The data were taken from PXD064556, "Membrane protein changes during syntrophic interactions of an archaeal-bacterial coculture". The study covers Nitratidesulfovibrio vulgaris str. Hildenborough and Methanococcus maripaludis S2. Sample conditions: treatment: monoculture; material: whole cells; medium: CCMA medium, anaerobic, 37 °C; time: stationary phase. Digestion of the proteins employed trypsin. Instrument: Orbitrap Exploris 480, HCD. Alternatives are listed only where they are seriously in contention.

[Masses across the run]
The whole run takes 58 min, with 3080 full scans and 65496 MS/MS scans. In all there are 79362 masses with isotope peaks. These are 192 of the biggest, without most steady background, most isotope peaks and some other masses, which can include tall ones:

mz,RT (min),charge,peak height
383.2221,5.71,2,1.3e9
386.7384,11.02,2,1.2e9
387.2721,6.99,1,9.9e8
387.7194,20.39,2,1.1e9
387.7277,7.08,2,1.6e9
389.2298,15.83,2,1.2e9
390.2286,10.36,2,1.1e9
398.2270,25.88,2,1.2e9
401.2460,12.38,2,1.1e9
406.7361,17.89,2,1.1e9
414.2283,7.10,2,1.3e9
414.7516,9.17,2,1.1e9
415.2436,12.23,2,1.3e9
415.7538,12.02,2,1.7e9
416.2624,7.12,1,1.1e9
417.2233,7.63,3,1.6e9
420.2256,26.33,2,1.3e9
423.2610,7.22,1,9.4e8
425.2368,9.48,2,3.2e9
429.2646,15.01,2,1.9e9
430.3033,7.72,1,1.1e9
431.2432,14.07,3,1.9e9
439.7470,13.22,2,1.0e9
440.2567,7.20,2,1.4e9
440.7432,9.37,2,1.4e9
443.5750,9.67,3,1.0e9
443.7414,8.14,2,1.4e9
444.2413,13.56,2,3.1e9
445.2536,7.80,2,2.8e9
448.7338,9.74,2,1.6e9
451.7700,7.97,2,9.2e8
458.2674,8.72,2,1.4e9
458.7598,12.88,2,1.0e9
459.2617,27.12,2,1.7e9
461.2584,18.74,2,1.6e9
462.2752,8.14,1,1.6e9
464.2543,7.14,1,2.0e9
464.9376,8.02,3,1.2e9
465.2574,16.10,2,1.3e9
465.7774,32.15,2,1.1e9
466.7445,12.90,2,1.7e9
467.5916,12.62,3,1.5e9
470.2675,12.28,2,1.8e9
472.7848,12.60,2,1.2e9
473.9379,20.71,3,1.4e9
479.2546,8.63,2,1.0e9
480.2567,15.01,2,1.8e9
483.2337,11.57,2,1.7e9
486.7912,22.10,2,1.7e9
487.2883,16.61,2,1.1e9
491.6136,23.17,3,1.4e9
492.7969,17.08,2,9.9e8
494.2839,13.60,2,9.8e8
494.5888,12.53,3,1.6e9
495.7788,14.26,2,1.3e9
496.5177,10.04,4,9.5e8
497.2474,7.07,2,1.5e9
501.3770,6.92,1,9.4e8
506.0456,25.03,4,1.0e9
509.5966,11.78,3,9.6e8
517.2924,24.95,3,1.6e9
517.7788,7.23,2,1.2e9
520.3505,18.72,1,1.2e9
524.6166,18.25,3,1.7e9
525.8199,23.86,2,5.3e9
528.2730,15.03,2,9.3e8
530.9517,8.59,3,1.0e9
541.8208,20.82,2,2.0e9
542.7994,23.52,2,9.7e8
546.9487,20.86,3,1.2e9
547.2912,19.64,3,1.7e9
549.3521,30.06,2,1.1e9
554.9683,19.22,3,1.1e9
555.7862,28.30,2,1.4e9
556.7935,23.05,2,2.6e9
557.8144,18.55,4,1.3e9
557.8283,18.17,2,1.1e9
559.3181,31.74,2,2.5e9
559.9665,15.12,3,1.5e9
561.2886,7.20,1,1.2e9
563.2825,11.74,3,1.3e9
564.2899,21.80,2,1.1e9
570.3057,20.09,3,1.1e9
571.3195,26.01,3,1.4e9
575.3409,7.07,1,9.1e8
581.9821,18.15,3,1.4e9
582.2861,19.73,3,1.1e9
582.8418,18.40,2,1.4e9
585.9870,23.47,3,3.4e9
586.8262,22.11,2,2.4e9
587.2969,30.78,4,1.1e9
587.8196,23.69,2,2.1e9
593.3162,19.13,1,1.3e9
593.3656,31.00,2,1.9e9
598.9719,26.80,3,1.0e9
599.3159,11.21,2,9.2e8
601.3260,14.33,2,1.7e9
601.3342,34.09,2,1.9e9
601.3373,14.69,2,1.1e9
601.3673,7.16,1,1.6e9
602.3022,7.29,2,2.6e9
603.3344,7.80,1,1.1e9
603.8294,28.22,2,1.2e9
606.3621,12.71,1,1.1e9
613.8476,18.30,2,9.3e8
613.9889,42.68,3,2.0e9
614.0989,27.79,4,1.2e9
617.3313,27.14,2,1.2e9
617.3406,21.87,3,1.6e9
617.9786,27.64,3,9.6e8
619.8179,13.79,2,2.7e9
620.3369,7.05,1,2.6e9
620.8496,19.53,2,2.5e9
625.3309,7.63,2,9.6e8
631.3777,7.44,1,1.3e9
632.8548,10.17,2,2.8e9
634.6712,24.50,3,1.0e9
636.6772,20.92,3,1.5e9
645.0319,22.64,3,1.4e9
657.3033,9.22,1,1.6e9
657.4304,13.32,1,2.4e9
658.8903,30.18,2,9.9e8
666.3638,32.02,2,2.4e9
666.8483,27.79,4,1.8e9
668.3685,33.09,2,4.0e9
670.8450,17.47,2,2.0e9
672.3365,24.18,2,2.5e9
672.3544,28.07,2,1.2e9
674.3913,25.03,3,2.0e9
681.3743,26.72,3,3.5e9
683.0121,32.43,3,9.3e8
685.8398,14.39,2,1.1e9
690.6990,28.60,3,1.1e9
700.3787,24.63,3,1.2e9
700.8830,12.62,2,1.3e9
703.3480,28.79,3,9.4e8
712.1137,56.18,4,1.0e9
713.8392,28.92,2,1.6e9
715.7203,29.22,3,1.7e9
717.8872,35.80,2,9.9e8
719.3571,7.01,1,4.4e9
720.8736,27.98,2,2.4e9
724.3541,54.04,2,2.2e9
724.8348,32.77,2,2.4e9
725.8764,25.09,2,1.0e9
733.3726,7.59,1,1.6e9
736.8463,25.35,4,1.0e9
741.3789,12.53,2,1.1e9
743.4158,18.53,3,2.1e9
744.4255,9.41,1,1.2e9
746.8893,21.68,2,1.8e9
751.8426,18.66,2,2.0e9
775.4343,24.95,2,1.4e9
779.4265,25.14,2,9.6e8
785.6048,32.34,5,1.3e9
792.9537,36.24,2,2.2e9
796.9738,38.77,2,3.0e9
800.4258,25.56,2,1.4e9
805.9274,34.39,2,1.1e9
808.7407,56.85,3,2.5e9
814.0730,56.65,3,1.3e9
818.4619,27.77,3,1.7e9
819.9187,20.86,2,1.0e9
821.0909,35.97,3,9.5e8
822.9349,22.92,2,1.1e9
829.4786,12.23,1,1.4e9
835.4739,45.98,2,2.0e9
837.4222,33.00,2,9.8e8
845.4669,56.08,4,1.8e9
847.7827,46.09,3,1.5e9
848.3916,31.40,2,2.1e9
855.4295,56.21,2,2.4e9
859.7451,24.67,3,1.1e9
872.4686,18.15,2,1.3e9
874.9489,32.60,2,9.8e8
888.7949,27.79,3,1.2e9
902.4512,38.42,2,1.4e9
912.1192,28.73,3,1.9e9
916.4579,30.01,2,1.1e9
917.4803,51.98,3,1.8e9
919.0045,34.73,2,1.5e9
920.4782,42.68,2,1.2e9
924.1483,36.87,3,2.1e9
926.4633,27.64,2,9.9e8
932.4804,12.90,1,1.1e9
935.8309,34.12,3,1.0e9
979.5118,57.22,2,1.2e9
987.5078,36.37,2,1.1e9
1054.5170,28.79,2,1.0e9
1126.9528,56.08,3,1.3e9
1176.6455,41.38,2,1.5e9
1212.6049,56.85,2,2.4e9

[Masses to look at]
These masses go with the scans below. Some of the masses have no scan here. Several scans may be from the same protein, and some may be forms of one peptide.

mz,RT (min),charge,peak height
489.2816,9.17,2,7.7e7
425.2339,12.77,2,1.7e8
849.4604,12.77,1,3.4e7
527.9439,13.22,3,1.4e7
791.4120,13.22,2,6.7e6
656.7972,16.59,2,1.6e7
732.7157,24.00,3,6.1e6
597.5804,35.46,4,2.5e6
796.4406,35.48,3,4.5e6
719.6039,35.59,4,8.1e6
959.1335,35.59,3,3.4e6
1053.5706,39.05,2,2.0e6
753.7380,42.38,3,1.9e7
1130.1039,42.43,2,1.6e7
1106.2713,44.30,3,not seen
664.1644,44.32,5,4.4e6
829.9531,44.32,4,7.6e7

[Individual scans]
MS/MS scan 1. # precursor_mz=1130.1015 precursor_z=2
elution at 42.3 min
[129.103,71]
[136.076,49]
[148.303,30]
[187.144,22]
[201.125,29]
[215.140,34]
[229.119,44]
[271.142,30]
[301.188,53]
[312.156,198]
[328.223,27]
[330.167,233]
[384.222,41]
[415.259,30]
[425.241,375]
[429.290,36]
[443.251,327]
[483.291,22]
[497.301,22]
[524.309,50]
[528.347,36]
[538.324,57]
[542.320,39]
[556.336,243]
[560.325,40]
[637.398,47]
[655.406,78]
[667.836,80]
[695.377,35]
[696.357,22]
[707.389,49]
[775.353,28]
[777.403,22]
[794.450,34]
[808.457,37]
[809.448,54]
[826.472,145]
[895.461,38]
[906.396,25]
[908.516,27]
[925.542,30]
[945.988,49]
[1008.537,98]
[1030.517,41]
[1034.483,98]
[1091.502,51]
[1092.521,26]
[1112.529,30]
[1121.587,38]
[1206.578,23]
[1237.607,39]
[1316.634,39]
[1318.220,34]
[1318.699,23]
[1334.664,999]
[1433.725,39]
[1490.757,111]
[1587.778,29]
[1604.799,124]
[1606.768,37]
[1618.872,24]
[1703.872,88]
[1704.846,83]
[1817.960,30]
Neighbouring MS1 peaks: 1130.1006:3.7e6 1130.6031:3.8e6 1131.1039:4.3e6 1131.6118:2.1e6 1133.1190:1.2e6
Annotation:
- 129.103: y1-H2O+
- 187.144: int. LT-CO
- 201.125: a2+
- 215.140: int. LT
- 229.119: b2+
- 271.142: int. VNG
- 301.188: y3+
- 312.156: b3-H2O+
- 328.223: int. LTI
- 330.167: b3+
- 415.259: a4+
- 425.241: b4-H2O+
- 443.251: b4+
- 538.324: b5-H2O+
- 556.336: b5+
- 560.325: y5+
- 637.398: b6-H2O+
- 655.406: b6+
- 667.836: y13++
- 707.389: y6+
- 808.457: b8-H2O+
- 809.448: b8-NH3+
- 826.472: b8+
- 895.461: y8+
- 908.516: b9-NH3+
- 925.542: b9+
- 1008.537: y9+
- 1121.587: p-NH3++
- 1237.607: y12+
- 1334.664: y13+
- 1433.725: y14+
- 1490.757: y15+
- 1587.778: y16-NH3+
- 1604.799: y16+
- 1703.872: y17+
Best candidate: DLTIIVNGVPGGDLGMFMKGPK (prob. 99%)
From: Glutamate synthase large subunit archaeal subunit 3 (MMP0082, Q6M136)

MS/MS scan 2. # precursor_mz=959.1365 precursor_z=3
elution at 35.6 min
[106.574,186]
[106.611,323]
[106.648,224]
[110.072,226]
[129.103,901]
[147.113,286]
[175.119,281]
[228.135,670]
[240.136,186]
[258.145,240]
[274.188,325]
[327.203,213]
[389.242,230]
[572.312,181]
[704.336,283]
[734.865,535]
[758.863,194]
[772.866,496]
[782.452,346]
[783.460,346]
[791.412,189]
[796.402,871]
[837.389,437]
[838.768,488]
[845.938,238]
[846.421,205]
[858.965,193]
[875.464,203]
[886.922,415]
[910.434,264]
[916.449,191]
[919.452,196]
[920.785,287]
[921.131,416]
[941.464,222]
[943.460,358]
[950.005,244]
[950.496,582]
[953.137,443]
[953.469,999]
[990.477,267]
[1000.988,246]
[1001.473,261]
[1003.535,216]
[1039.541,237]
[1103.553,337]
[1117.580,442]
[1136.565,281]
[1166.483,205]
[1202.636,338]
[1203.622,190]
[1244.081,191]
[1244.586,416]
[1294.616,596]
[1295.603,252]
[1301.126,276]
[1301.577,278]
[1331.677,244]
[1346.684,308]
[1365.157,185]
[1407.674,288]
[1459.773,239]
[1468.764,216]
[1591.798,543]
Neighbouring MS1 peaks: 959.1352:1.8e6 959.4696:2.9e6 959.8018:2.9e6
Annotation:
- 110.072: immonium H
- 129.103: y1-H2O+
- 147.113: y1+
- 258.145: y2-H2O+
- 389.242: y3+
- 704.336: b11++
- 734.865: y12++
- 772.866: b12++
- 791.412: y13++
- 837.389: b13++
- 838.768: y20+++
- 875.464: y7+
- 886.922: b14++
- 943.460: b15++
- 953.137: p-H2O+++
- 953.469: p-NH3+++
- 990.477: y8+
- 1000.988: b16++
- 1103.553: y9+
- 1166.483: b9+
- 1202.636: y10+
- 1244.081: b20++
- 1244.586: b20++ isotope
- 1331.677: y11+
- 1365.157: b22++
- 1407.674: b11+
Best candidate: DMDYRELNEKIHEVLDENKDLEK (prob. 90%)
From: Glutamate synthase large subunit archaeal subunit 3 (MMP0082, Q6M136)

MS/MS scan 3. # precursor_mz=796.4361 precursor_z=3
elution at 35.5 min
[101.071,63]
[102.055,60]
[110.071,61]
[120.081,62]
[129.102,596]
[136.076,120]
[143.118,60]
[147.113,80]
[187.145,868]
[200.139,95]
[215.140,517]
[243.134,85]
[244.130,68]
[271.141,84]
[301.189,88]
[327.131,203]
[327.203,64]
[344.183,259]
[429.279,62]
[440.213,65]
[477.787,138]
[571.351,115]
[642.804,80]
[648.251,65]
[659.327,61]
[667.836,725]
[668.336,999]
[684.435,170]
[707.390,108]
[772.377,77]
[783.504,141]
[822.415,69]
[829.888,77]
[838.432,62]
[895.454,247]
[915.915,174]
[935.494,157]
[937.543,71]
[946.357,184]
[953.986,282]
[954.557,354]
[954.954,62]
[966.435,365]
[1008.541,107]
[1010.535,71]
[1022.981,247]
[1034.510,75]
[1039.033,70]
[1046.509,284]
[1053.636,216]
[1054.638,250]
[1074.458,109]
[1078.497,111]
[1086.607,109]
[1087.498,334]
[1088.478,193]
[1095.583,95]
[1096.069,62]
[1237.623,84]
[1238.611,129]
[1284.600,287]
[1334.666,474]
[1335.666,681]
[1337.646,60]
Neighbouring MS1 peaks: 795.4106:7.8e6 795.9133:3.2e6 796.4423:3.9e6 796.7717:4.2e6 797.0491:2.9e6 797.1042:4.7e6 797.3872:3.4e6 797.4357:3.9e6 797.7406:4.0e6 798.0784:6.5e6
Against scan 1, the neutral mass is about 128.10 Da heavier. Recurring here: scan 1's y3+, y6+, y8+, y9+, y12+, y13+ and y13++. Shifted by that mass: that scan's b4+ to 571.351 (b5+ here), b5+ to 684.435 (b6+ here), b6+ to 783.504 (b7+ here), b8+ to 954.557 (b9+ here), b9+ to 1053.636 (b10+ here).
Annotation:
- 120.081: immonium F
- 129.102: y1-H2O+
- 147.113: y1+
- 244.130: b2+
- 271.141: int. VNG
- 301.189: y3+
- 327.131: int. PGGD
- 327.203: int. IVN
- 429.279: y4+
- 440.213: int. PGGDL
- 477.787: b9++
- 571.351: b5+
- 659.327: y13-NH3++
- 667.836: y13++
- 668.336: y13++ isotope
- 684.435: b6+
- 707.390: y6+
- 783.504: b7+
- 838.432: y7+
- 895.454: y8+
- 937.543: b9-NH3+
- 954.557: b9+
- 1008.541: y9+
- 1053.636: b10+
- 1054.638: b10+ isotope
- 1237.623: y12+
- 1334.666: y13+
- 1335.666: y13+ isotope
Best candidate: KDLTIIVNGVPGGDLGMFMKGPK (prob. 99%)
From: Glutamate synthase large subunit archaeal subunit 3 (MMP0082, Q6M136)

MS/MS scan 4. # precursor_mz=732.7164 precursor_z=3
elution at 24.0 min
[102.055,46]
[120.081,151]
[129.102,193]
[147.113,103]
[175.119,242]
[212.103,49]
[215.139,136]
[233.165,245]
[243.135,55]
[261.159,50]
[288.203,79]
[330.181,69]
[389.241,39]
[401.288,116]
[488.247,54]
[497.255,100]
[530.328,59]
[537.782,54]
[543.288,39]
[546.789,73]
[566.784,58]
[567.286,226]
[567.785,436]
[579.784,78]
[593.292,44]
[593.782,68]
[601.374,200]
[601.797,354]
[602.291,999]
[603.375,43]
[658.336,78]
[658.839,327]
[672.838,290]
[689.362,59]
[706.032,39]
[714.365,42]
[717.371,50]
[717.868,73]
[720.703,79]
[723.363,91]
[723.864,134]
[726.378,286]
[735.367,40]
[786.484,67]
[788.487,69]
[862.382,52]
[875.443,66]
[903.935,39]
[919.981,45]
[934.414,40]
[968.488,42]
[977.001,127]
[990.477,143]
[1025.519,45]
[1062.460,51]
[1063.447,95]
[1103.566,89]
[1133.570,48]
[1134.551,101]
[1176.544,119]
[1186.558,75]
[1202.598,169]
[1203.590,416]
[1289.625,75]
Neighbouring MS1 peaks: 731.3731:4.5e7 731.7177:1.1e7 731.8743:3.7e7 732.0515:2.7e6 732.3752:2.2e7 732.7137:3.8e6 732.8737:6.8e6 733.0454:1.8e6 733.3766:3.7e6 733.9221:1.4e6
Annotation:
- 102.055: a1+
- 129.102: y1-H2O+
- 147.113: y1+
- 215.139: a2+
- 243.135: b2+
- 389.241: y3+
- 488.247: b8-H2O++
- 497.255: b8++
- 537.782: b9-H2O++
- 546.789: b9++
- 689.362: y17+++
- 726.378: p-H2O+++
- 875.443: y7+
- 919.981: y15++
- 968.488: y16-NH3++
- 977.001: y16++
- 990.477: y8+
- 1103.566: y9+
Best candidate: ELNEKIHEVLDENKDLEK with an M+1 precursor (prob. 90%)
From: Glutamate synthase large subunit archaeal subunit 3 (MMP0082, Q6M136)

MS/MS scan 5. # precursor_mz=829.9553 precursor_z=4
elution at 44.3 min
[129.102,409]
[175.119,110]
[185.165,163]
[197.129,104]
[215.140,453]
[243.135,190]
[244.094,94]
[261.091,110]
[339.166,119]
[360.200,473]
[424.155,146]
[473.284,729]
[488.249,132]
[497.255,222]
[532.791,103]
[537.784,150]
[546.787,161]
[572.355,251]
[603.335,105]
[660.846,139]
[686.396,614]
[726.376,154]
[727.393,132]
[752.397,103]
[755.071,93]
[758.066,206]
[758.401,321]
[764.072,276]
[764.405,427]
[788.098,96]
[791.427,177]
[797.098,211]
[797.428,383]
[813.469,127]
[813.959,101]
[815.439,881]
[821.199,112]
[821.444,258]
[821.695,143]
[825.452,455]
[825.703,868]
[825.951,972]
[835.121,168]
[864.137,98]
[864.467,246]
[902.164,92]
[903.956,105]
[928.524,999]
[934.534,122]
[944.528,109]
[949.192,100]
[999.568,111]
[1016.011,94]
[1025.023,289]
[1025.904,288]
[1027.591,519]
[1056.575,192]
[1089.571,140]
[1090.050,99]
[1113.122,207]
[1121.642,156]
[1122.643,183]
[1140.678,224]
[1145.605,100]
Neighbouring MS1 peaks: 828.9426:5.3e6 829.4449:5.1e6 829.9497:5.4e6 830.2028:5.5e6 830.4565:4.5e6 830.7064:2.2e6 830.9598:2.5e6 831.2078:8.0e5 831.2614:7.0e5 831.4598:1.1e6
Annotation:
- 175.119: y1+
- 215.140: a2+
- 243.135: b2+
- 244.094: int. NE
- 339.166: b3-H2O+
- 360.200: y3+
- 473.284: y4+
- 488.249: b8-H2O++
- 497.255: b8++
- 537.784: b9-H2O++
- 546.787: b9++
- 572.355: y5+
- 603.335: b10++
- 660.846: b11++
- 686.396: y6+
- 726.376: b18+++
- 727.393: b6+
- 764.072: b19+++
- 764.405: b19+++ isotope
- 797.098: b20+++
- 797.428: y7-H2O+
- 813.469: y14++
- 815.439: y7+
- 825.452: p-H2O++++
- 825.703: p-NH3++++
- 825.951: p-NH3++++ isotope
- 864.137: y22+++
- 864.467: b7+
- 903.956: b15++
- 928.524: y8+
- 934.534: y16++
- 944.528: y24+++
- 1016.011: b17-H2O++
- 1025.023: b17++
- 1027.591: y9+
- 1056.575: y18++
- 1113.122: y19++
- 1140.678: y10+
- 1145.605: b19++
Best candidate: ELNEKIHEVLDENKDLEKLVLENVLGQR (prob. 99%)
From: Glutamate synthase large subunit archaeal subunit 3 (MMP0082, Q6M136)

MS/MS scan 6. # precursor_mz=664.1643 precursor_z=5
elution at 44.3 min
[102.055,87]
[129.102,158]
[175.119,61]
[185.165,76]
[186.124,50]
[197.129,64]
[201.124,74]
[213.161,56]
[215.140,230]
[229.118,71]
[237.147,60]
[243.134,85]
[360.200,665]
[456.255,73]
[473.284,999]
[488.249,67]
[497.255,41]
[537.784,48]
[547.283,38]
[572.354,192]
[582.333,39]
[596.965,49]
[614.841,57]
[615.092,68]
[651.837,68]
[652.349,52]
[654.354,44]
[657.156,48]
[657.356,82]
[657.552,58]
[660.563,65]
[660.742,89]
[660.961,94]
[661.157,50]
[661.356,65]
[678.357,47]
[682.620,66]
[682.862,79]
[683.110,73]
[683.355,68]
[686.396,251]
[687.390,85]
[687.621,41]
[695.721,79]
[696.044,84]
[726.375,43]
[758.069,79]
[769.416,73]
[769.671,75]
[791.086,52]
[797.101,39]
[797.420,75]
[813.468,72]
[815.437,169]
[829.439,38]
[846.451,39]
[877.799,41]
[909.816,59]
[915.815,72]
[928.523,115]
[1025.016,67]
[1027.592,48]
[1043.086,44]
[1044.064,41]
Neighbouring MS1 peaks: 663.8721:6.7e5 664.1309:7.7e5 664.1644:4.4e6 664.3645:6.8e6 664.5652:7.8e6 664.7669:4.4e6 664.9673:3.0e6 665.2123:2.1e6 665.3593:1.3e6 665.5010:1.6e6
Same neutral mass as scan 5, in a different charge state and at about the same time. The peaks in common include that scan's y3+, y4+, y5+, y6+, y7+, y8+, y9+ and y14++.
Annotation:
- 102.055: a1+
- 175.119: y1+
- 185.165: int. VL-CO
- 201.124: int. EV-CO
- 213.161: int. VL
- 215.140: a2+
- 229.118: int. EV
- 237.147: y4++
- 243.134: b2+
- 360.200: y3+
- 456.255: y4-NH3+
- 473.284: y4+
- 488.249: b8-H2O++
- 497.255: b8++
- 537.784: b9-H2O++
- 572.354: y5+
- 651.837: b11-H2O++
- 660.563: p-H2O^5
- 686.396: y6+
- 726.375: b18+++
- 797.101: b20+++
- 797.420: y7-H2O+
- 813.468: y14++
- 815.437: y7+
- 846.451: b7-H2O+
- 877.799: b22+++
- 915.815: b23+++
- 928.523: y8+
- 1025.016: b17++
- 1027.592: y9+
Best candidate: ELNEKIHEVLDENKDLEKLVLENVLGQR (prob. 90%)
From: Glutamate synthase large subunit archaeal subunit 3 (MMP0082, Q6M136)

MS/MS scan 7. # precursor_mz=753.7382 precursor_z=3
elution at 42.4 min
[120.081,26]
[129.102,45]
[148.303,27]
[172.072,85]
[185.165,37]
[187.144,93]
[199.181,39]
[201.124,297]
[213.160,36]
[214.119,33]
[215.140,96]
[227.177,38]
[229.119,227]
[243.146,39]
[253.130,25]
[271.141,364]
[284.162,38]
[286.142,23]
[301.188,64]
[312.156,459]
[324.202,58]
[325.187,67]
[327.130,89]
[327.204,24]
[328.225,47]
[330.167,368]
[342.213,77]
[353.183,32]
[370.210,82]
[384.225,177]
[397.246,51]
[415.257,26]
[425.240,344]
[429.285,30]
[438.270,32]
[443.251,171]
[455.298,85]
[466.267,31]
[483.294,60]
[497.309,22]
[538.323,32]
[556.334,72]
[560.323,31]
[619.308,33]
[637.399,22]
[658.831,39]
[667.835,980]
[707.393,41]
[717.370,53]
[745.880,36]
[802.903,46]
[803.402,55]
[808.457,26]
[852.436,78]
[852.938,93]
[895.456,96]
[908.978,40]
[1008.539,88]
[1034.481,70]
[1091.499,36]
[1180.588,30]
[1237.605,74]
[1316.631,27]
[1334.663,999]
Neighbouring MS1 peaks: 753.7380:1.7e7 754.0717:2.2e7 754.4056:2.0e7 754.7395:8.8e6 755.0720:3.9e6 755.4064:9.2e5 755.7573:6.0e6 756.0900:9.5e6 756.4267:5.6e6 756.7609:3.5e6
Same neutral mass as scan 1, in a different charge state and at about the same time. Shared peaks include scan 1's y3+, y5+, y6+, y8+, y9+, y12+, y13+ and y13++.
Annotation:
- 120.081: immonium F
- 129.102: y1-H2O+
- 172.072: int. NG
- 185.165: int. IV-CO
- 187.144: int. LT-CO
- 199.181: int. II-CO
- 201.124: a2+
- 213.160: int. IV
- 214.119: int. VN
- 215.140: int. LT
- 227.177: int. II
- 229.119: b2+
- 271.141: int. VNG
- 284.162: y3-NH3+
- 286.142: int. GDL
- 301.188: y3+
- 312.156: b3-H2O+
- 327.130: int. PGGD
- 327.204: int. IVN
- 328.225: int. LTI
- 330.167: b3+
- 370.210: int. VNGV
- 384.225: int. IVNG
- 415.257: a4+
- 425.240: b4-H2O+
- 429.285: y4+
- 443.251: b4+
- 538.323: b5-H2O+
- 556.334: b5+
- 560.323: y5+
- 619.308: y12++
- 637.399: b6-H2O+
- 658.831: y13-H2O++
- 667.835: y13++
- 707.393: y6+
- 717.370: y14++
- 745.880: y15++
- 802.903: y16++
- 803.402: y16++ isotope
- 808.457: b8-H2O+
- 852.436: y17++
- 852.938: y17++ isotope
- 895.456: y8+
- 908.978: y18++
- 1008.539: y9+
- 1180.588: y11+
- 1237.605: y12+
- 1334.663: y13+
Best candidate: DLTIIVNGVPGGDLGMFMKGPK (prob. 99%)
From: Glutamate synthase large subunit archaeal subunit 3 (MMP0082, Q6M136)

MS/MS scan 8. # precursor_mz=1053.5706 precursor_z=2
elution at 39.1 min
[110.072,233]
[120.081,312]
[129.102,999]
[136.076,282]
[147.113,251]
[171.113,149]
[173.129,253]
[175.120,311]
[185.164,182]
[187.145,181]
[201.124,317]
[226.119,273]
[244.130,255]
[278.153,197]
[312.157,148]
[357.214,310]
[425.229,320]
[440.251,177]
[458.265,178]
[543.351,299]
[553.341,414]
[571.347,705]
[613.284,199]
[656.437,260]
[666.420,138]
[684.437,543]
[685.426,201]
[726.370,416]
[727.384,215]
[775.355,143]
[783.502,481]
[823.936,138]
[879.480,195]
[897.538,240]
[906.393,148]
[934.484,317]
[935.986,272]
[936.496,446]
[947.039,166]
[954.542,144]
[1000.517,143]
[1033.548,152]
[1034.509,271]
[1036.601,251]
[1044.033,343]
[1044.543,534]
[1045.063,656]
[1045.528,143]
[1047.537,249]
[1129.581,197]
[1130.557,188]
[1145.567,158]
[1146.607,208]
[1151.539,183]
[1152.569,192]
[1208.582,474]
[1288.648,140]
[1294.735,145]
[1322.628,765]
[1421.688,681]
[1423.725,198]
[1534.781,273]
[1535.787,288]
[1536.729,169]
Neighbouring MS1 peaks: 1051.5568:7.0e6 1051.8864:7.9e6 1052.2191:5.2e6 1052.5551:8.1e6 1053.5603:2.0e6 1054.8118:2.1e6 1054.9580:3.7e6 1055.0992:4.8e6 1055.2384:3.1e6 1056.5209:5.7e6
Annotation:
- 120.081: immonium F
- 129.102: y1-H2O+
- 147.113: y1+
- 171.113: int. LG
- 226.119: b2-H2O+
- 244.130: b2+
- 278.153: y2+
- 357.214: b3+
- 425.229: y3+
- 440.251: b4-H2O+
- 458.265: b4+
- 543.351: a5+
- 553.341: b5-H2O+
- 571.347: b5+
- 613.284: y5+
- 656.437: a6+
- 666.420: b6-H2O+
- 684.437: b6+
- 726.370: y6+
- 783.502: b7+
- 897.538: b8+
- 1036.601: b10-NH3+
- 1044.543: p-NH3++
- 1208.582: y12+
- 1322.628: y13+
- 1421.688: y14+
- 1534.781: y15+
- 1535.787: y15+ isotope
Best candidate: KDLTIIVNGVPGGDLGMFMK with an M+1 precursor (prob. 99%)
From: Glutamate synthase large subunit archaeal subunit 3 (MMP0082, Q6M136)

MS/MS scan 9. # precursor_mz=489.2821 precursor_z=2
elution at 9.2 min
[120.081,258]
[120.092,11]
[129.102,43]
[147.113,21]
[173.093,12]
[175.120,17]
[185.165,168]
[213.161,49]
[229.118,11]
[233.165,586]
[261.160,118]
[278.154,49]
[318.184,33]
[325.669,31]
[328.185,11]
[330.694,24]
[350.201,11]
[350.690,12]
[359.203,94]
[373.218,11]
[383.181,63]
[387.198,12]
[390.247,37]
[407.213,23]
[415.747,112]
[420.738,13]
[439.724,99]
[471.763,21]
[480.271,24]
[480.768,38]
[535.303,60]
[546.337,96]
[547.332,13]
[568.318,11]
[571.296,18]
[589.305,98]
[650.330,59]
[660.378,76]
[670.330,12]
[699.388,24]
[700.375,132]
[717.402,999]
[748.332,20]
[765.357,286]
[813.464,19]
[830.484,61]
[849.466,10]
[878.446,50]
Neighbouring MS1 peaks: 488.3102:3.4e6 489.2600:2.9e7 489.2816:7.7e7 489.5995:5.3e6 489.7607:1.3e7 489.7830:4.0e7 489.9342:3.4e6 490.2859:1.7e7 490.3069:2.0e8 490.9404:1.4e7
Annotation:
- 120.081: immonium F
- 129.102: y1-H2O+
- 147.113: y1+
- 233.165: a2+
- 261.160: b2+
- 318.184: b3+
- 330.694: y6++
- 350.201: y7-H2O++
- 350.690: y7-NH3++
- 359.203: y7++
- 373.218: y3-NH3+
- 390.247: y3+
- 415.747: y8++
- 480.271: p-H2O++
- 480.768: p-NH3++
- 546.337: y5+
- 660.378: y6+
- 699.388: y7-H2O+
- 700.375: y7-NH3+
- 717.402: y7+
- 813.464: y8-NH3+
- 830.484: y8+
Best candidate: FIGNGVSRK (prob. 99%)
From: Glutamate synthase large subunit archaeal subunit 3 (MMP0082, Q6M136)
Further peaks fit a co-eluting peptide: VIDDKMTR (2+), giving y1+ 175.120, b2+ 213.161, b3+ 328.185, y4+ 535.303, y5+ 650.330, y6+ 765.357, y7+ 878.446

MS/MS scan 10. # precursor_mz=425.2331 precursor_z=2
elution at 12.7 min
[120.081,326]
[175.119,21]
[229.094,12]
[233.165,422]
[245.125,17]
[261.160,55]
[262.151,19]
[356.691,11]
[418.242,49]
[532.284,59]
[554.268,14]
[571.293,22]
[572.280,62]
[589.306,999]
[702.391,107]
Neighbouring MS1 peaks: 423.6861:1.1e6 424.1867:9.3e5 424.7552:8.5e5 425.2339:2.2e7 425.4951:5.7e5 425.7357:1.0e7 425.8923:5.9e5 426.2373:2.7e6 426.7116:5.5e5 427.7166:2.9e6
Compared with scan 9, the neutral mass is about 128.10 Da lighter. Recurring here: scan 9's b2+. Shifted by that mass: that scan's y3+ to 262.151 (y2+ here), y5+ to 418.242 (y4+ here), y6+ to 532.284 (y5+ here), y7+ to 589.306 (y6+ here), y8+ to 702.391 (y7+ here).
Annotation:
- 120.081: immonium F
- 175.119: y1+
- 229.094: int. GNG
- 233.165: a2+
- 245.125: y2-NH3+
- 261.160: b2+
- 262.151: y2+
- 418.242: y4+
- 532.284: y5+
- 571.293: b6-NH3+
- 572.280: y6-NH3+
- 589.306: y6+
- 702.391: y7+
Best candidate: FIGNGVSR (prob. 99%)
From: Glutamate synthase large subunit archaeal subunit 3 (MMP0082, Q6M136)

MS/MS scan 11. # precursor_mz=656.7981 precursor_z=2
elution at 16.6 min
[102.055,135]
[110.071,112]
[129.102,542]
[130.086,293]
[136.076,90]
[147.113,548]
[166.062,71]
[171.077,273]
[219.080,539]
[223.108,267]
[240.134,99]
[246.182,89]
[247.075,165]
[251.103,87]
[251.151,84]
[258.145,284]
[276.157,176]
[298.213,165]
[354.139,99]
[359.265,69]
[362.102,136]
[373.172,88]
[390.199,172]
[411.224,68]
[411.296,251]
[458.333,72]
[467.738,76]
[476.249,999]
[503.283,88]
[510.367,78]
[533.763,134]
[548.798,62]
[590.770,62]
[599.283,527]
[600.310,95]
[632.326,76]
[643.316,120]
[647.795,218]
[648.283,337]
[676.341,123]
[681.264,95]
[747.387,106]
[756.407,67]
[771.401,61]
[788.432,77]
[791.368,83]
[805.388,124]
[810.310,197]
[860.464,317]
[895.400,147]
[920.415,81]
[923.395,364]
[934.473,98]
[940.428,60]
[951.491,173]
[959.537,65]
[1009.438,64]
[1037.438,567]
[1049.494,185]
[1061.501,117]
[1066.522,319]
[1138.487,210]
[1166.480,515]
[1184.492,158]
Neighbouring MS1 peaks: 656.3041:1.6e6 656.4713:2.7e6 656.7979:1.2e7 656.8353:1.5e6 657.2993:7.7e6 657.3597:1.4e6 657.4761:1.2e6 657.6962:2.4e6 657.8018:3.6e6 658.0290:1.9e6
Annotation:
- 102.055: immonium E
- 129.102: y1-H2O+
- 130.086: y1-NH3+
- 136.076: immonium Y
- 147.113: y1+
- 219.080: a2+
- 247.075: b2+
- 258.145: y2-H2O+
- 276.157: y2+
- 362.102: b3+
- 373.172: y3-NH3+
- 390.199: y3+
- 467.738: y7-NH3++
- 476.249: y7++
- 503.283: y4+
- 533.763: y8++
- 590.770: y9-NH3++
- 599.283: y9++
- 632.326: y5+
- 647.795: p-H2O++
- 648.283: p-NH3++
- 681.264: b5+
- 771.401: y6-NH3+
- 788.432: y6+
- 810.310: b6+
- 895.400: a7+
- 923.395: b7+
- 934.473: y7-NH3+
- 951.491: y7+
- 1009.438: a8+
- 1037.438: b8+
- 1049.494: y8-NH3+
- 1066.522: y8+
- 1138.487: a9+
- 1166.480: b9+
Best candidate: DMDYRELNEK (prob. 99%)
From: Glutamate synthase large subunit archaeal subunit 3 (MMP0082, Q6M136)

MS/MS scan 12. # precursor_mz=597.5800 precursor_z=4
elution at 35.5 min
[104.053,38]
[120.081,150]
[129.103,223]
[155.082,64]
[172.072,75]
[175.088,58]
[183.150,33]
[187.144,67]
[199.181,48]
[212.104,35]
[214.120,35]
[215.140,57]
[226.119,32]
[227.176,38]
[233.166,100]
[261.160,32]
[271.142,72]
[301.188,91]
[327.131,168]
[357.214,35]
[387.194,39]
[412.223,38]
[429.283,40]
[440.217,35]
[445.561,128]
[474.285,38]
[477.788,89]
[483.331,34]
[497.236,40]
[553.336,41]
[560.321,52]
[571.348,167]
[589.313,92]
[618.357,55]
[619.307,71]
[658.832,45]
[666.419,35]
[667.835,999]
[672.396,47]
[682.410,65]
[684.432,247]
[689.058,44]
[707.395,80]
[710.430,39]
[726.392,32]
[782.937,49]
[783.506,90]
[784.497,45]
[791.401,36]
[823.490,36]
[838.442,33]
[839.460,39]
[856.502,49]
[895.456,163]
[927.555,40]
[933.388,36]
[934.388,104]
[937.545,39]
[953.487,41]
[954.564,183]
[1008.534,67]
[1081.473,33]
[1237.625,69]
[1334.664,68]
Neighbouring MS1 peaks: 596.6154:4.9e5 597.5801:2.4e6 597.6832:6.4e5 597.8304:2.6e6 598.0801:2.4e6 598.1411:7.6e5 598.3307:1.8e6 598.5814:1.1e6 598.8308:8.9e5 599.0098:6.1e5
Same neutral mass as scan 3, in a different charge state and at about the same time. Recurring here: scan 3's y4+, y6+, y7+, y8+, y9+, y12+, y13+ and y13++.
Annotation:
- 104.053: immonium M
- 120.081: immonium F
- 129.103: y1-H2O+
- 155.082: int. PG
- 172.072: int. NG
- 187.144: int. LT-CO
- 199.181: int. II-CO
- 212.104: int. PGG
- 214.120: int. VN
- 215.140: int. LT
- 226.119: b2-H2O+
- 227.176: int. II
- 271.142: int. VNG
- 301.188: y3+
- 327.131: int. PGGD
- 357.214: b3+
- 429.283: y4+
- 440.217: int. PGGDL
- 445.561: y13+++
- 477.788: b9++
- 497.236: int. PGGDLG
- 553.336: b5-H2O+
- 560.321: y5+
- 571.348: b5+
- 619.307: y12++
- 658.832: y13-H2O++
- 666.419: b6-H2O+
- 667.835: y13++
- 684.432: b6+
- 707.395: y6+
- 783.506: b7+
- 838.442: y7+
- 895.456: y8+
- 937.545: b9-NH3+
- 954.564: b9+
- 1008.534: y9+
- 1237.625: y12+
- 1334.664: y13+
Best candidate: KDLTIIVNGVPGGDLGMFMKGPK (prob. 99%)
From: Glutamate synthase large subunit archaeal subunit 3 (MMP0082, Q6M136)

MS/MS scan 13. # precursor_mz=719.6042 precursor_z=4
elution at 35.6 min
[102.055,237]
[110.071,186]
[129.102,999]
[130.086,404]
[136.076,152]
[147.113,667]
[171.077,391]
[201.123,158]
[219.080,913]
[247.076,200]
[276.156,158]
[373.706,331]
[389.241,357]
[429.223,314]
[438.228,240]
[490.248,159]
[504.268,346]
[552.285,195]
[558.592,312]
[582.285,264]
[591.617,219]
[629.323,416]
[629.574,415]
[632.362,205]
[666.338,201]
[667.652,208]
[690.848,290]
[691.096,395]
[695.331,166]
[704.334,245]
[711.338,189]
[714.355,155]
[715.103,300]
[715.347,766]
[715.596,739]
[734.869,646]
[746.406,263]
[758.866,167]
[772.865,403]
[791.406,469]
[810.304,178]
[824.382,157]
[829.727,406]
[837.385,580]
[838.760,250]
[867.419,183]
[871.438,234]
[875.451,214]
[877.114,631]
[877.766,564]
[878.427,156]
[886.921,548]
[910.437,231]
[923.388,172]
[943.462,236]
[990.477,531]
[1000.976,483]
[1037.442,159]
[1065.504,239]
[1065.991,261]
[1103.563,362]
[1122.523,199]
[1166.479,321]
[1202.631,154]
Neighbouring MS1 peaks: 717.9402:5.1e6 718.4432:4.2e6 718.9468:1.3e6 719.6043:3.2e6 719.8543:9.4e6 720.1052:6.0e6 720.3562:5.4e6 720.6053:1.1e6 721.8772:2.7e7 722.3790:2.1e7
The same neutral mass as scan 2, at another charge and at about the same time. Shared peaks include that scan's y3+, y7+, y8+, y9+, y10+, y12++, y13++ and y20+++.
Annotation:
- 102.055: immonium E
- 110.071: immonium H
- 129.102: y1-H2O+
- 130.086: y1-NH3+
- 136.076: immonium Y
- 147.113: y1+
- 219.080: a2+
- 247.076: b2+
- 276.156: y2+
- 373.706: y6++
- 389.241: y3+
- 429.223: y7-H2O++
- 438.228: y7++
- 490.248: y12+++
- 504.268: y4+
- 552.285: y9++
- 558.592: b13+++
- 591.617: b14+++
- 632.362: y5+
- 666.338: y11++
- 667.652: b16+++
- 690.848: y22++++
- 691.096: y22++++ isotope
- 695.331: b11-H2O++
- 704.334: b11++
- 715.103: p-H2O++++
- 715.347: p-NH3++++
- 715.596: p-NH3++++ isotope
- 734.869: y12++
- 746.406: y6+
- 772.865: b12++
- 791.406: y13++
- 810.304: b6+
- 829.727: b20+++
- 837.385: b13++
- 838.760: y20+++
- 867.419: b21+++
- 875.451: y7+
- 877.114: y21+++
- 886.921: b14++
- 910.437: b22+++
- 923.388: b7+
- 943.462: b15++
- 990.477: y8+
- 1000.976: b16++
- 1037.442: b8+
- 1065.504: b17++
- 1103.563: y9+
- 1122.523: b18++
- 1166.479: b9+
- 1202.631: y10+
Best candidate: DMDYRELNEKIHEVLDENKDLEK (prob. 99%)
From: Glutamate synthase large subunit archaeal subunit 3 (MMP0082, Q6M136)

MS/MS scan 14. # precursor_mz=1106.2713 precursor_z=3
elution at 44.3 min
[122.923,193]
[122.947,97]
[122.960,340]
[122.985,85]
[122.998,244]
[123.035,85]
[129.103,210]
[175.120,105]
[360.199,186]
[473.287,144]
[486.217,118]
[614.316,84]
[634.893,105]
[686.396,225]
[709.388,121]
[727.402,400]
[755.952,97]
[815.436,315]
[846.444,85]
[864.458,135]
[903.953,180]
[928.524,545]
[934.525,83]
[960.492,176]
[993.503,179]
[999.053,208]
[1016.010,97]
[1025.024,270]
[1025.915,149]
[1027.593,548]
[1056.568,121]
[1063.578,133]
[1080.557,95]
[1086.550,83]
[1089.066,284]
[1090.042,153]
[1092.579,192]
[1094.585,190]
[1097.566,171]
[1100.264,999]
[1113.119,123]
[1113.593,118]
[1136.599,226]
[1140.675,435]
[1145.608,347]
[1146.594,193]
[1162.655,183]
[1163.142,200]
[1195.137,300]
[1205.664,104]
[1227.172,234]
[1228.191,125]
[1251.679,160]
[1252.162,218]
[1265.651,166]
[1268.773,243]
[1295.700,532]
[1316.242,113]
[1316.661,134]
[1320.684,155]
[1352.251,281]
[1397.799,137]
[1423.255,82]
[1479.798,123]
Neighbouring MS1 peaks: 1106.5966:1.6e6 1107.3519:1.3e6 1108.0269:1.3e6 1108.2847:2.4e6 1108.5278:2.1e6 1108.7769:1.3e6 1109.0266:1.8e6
The same neutral mass as scan 5, in a different charge state and at about the same time. Shared peaks include that scan's y6+, y7+, y8+, y9+, y10+, y16++, y18++ and y19++.
Annotation:
- 175.120: y1+
- 360.199: y3+
- 473.287: y4+
- 486.217: b4+
- 614.316: b5+
- 634.893: y11++
- 686.396: y6+
- 709.388: b6-H2O+
- 727.402: b6+
- 755.952: y13++
- 815.436: y7+
- 846.444: b14++
- 864.458: b7+
- 903.953: b15++
- 928.524: y8+
- 934.525: y16++
- 960.492: b16++
- 993.503: b8+
- 999.053: y17++
- 1016.010: b17-H2O++
- 1025.024: b17++
- 1027.593: y9+
- 1056.568: y18++
- 1080.557: b18-NH3++
- 1089.066: b18++
- 1092.579: b9+
- 1100.264: p-H2O+++
- 1113.119: y19++
- 1136.599: b19-H2O++
- 1140.675: y10+
- 1145.608: b19++
- 1162.655: y20++
- 1195.137: b20++
- 1205.664: b10+
- 1227.172: y21++
- 1251.679: b21++
- 1268.773: y11+
- 1295.700: y22++
- 1320.684: b11+
- 1352.251: y23++
- 1397.799: y12+
Best candidate: ELNEKIHEVLDENKDLEKLVLENVLGQR (prob. 99%)
From: Glutamate synthase large subunit archaeal subunit 3 (MMP0082, Q6M136)

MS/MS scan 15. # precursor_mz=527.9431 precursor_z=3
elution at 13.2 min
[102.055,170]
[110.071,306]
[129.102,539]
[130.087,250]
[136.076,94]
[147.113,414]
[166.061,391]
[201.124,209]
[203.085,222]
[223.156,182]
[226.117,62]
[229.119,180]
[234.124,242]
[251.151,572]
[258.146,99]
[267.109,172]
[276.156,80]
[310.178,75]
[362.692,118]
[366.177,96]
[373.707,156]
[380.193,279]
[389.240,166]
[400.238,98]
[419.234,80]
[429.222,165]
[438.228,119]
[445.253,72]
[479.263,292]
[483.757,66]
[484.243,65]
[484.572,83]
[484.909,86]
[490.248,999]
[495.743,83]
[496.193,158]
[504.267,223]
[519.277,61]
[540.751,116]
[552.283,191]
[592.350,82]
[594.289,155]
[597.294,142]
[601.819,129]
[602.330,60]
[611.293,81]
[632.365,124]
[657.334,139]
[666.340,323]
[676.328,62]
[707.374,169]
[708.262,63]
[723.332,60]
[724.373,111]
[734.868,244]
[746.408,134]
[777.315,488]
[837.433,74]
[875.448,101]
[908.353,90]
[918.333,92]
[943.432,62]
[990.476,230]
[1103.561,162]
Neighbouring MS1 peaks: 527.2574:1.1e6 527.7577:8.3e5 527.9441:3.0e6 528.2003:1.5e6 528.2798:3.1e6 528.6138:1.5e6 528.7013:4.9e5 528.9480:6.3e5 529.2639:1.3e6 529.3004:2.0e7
Relative to scan 2, the neutral mass is about 1293.58 Da lighter. Shared peaks include scan 2's y1+, y3+, y7+, y8+, y9+ and y12++. Shifted by that mass, divided by the ion's charge: that scan's b20++ to 597.294 (b10++ here).
Annotation:
- 102.055: immonium E
- 110.071: immonium H
- 129.102: y1-H2O+
- 130.087: y1-NH3+
- 147.113: y1+
- 201.124: int. EV-CO
- 223.156: a2+
- 229.119: int. EV
- 251.151: b2+
- 258.146: y2-H2O+
- 267.109: int. HE
- 276.156: y2+
- 366.177: int. HEV
- 373.707: y6++
- 380.193: b3+
- 389.240: y3+
- 429.222: y7-H2O++
- 438.228: y7++
- 479.263: b4+
- 490.248: y12+++
- 495.743: y8++
- 504.267: y4+
- 552.283: y9++
- 592.350: b5+
- 597.294: b10++
- 601.819: y10++
- 632.365: y5+
- 657.334: y11-H2O++
- 666.340: y11++
- 707.374: b6+
- 734.868: y12++
- 746.408: y6+
- 875.448: y7+
- 990.476: y8+
- 1103.561: y9+
Best candidate: IHEVLDENKDLEK (prob. 99%)
From: Glutamate synthase large subunit archaeal subunit 3 (MMP0082, Q6M136)

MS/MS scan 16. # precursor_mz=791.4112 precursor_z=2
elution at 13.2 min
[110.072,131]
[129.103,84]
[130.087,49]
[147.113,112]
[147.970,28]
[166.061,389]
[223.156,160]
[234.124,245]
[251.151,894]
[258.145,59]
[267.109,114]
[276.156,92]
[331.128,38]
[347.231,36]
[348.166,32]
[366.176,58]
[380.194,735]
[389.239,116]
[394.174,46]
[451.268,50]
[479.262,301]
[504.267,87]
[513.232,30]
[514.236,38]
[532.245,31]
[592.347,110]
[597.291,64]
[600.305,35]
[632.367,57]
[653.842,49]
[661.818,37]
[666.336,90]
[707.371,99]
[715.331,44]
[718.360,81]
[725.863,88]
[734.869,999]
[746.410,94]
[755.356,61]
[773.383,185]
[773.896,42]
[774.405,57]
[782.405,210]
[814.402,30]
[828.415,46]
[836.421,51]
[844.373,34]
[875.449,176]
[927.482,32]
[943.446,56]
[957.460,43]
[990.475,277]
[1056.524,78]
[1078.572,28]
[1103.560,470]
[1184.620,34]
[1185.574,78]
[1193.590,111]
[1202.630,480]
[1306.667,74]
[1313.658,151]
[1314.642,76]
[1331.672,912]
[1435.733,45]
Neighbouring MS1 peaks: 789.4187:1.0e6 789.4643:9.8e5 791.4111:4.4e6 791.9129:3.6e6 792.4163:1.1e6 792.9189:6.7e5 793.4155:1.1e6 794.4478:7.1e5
The same neutral mass as scan 15, in a different charge state and at about the same time. The peaks in common include scan 15's y4+, y5+, y6+, y7+, y8+, y9+, y11++ and y12++.
Annotation:
- 110.072: immonium H
- 129.103: y1-H2O+
- 130.087: y1-NH3+
- 147.113: y1+
- 223.156: a2+
- 251.151: b2+
- 258.145: y2-H2O+
- 267.109: int. HE
- 276.156: y2+
- 348.166: int. HEV-H2O
- 366.176: int. HEV
- 380.194: b3+
- 389.239: y3+
- 451.268: a4+
- 479.262: b4+
- 504.267: y4+
- 592.347: b5+
- 597.291: b10++
- 632.367: y5+
- 653.842: b11++
- 666.336: y11++
- 707.371: b6+
- 718.360: b12++
- 725.863: y12-H2O++
- 734.869: y12++
- 746.410: y6+
- 782.405: p-H2O++
- 836.421: b7+
- 875.449: y7+
- 990.475: y8+
- 1103.560: y9+
- 1184.620: y10-H2O+
- 1193.590: b10+
- 1202.630: y10+
- 1306.667: b11+
- 1313.658: y11-H2O+
- 1314.642: y11-NH3+
- 1331.672: y11+
Best candidate: IHEVLDENKDLEK (prob. 99%)
From: Glutamate synthase large subunit archaeal subunit 3 (MMP0082, Q6M136)

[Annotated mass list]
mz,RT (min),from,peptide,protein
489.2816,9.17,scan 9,FIGNGVSRK,Glutamate synthase large subunit archaeal subunit 3 (Q6M136)
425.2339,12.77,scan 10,FIGNGVSR,Glutamate synthase large subunit archaeal subunit 3 (Q6M136)
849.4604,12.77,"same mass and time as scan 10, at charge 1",FIGNGVSR,Glutamate synthase large subunit archaeal subunit 3 (Q6M136)
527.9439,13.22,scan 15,IHEVLDENKDLEK,Glutamate synthase large subunit archaeal subunit 3 (Q6M136)
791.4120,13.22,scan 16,IHEVLDENKDLEK,Glutamate synthase large subunit archaeal subunit 3 (Q6M136)
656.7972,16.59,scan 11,DMDYRELNEK,Glutamate synthase large subunit archaeal subunit 3 (Q6M136)
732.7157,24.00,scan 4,ELNEKIHEVLDENKDLEK with an M+1 precursor,Glutamate synthase large subunit archaeal subunit 3 (Q6M136)
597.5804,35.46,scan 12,KDLTIIVNGVPGGDLGMFMKGPK,Glutamate synthase large subunit archaeal subunit 3 (Q6M136)
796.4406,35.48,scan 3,KDLTIIVNGVPGGDLGMFMKGPK,Glutamate synthase large subunit archaeal subunit 3 (Q6M136)
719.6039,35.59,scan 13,DMDYRELNEKIHEVLDENKDLEK,Glutamate synthase large subunit archaeal subunit 3 (Q6M136)
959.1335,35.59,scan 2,DMDYRELNEKIHEVLDENKDLEK,Glutamate synthase large subunit archaeal subunit 3 (Q6M136)
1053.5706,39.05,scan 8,KDLTIIVNGVPGGDLGMFMK with an M+1 precursor,Glutamate synthase large subunit archaeal subunit 3 (Q6M136)
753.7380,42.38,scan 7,DLTIIVNGVPGGDLGMFMKGPK,Glutamate synthase large subunit archaeal subunit 3 (Q6M136)
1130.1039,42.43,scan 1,DLTIIVNGVPGGDLGMFMKGPK,Glutamate synthase large subunit archaeal subunit 3 (Q6M136)
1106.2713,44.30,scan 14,ELNEKIHEVLDENKDLEKLVLENVLGQR,Glutamate synthase large subunit archaeal subunit 3 (Q6M136)
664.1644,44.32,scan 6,ELNEKIHEVLDENKDLEKLVLENVLGQR,Glutamate synthase large subunit archaeal subunit 3 (Q6M136)
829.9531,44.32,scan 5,ELNEKIHEVLDENKDLEKLVLENVLGQR,Glutamate synthase large subunit archaeal subunit 3 (Q6M136)

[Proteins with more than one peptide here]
- Scans 1, 2, 3, 4, 5, 6, 7, 8, 9, 10, 11, 12, 13, 14, 15 and 16: 10 peptides of Glutamate synthase large subunit archaeal subunit 3 (MMP0082, Q6M136). These scans cover residues 17-80 of its 263 residues.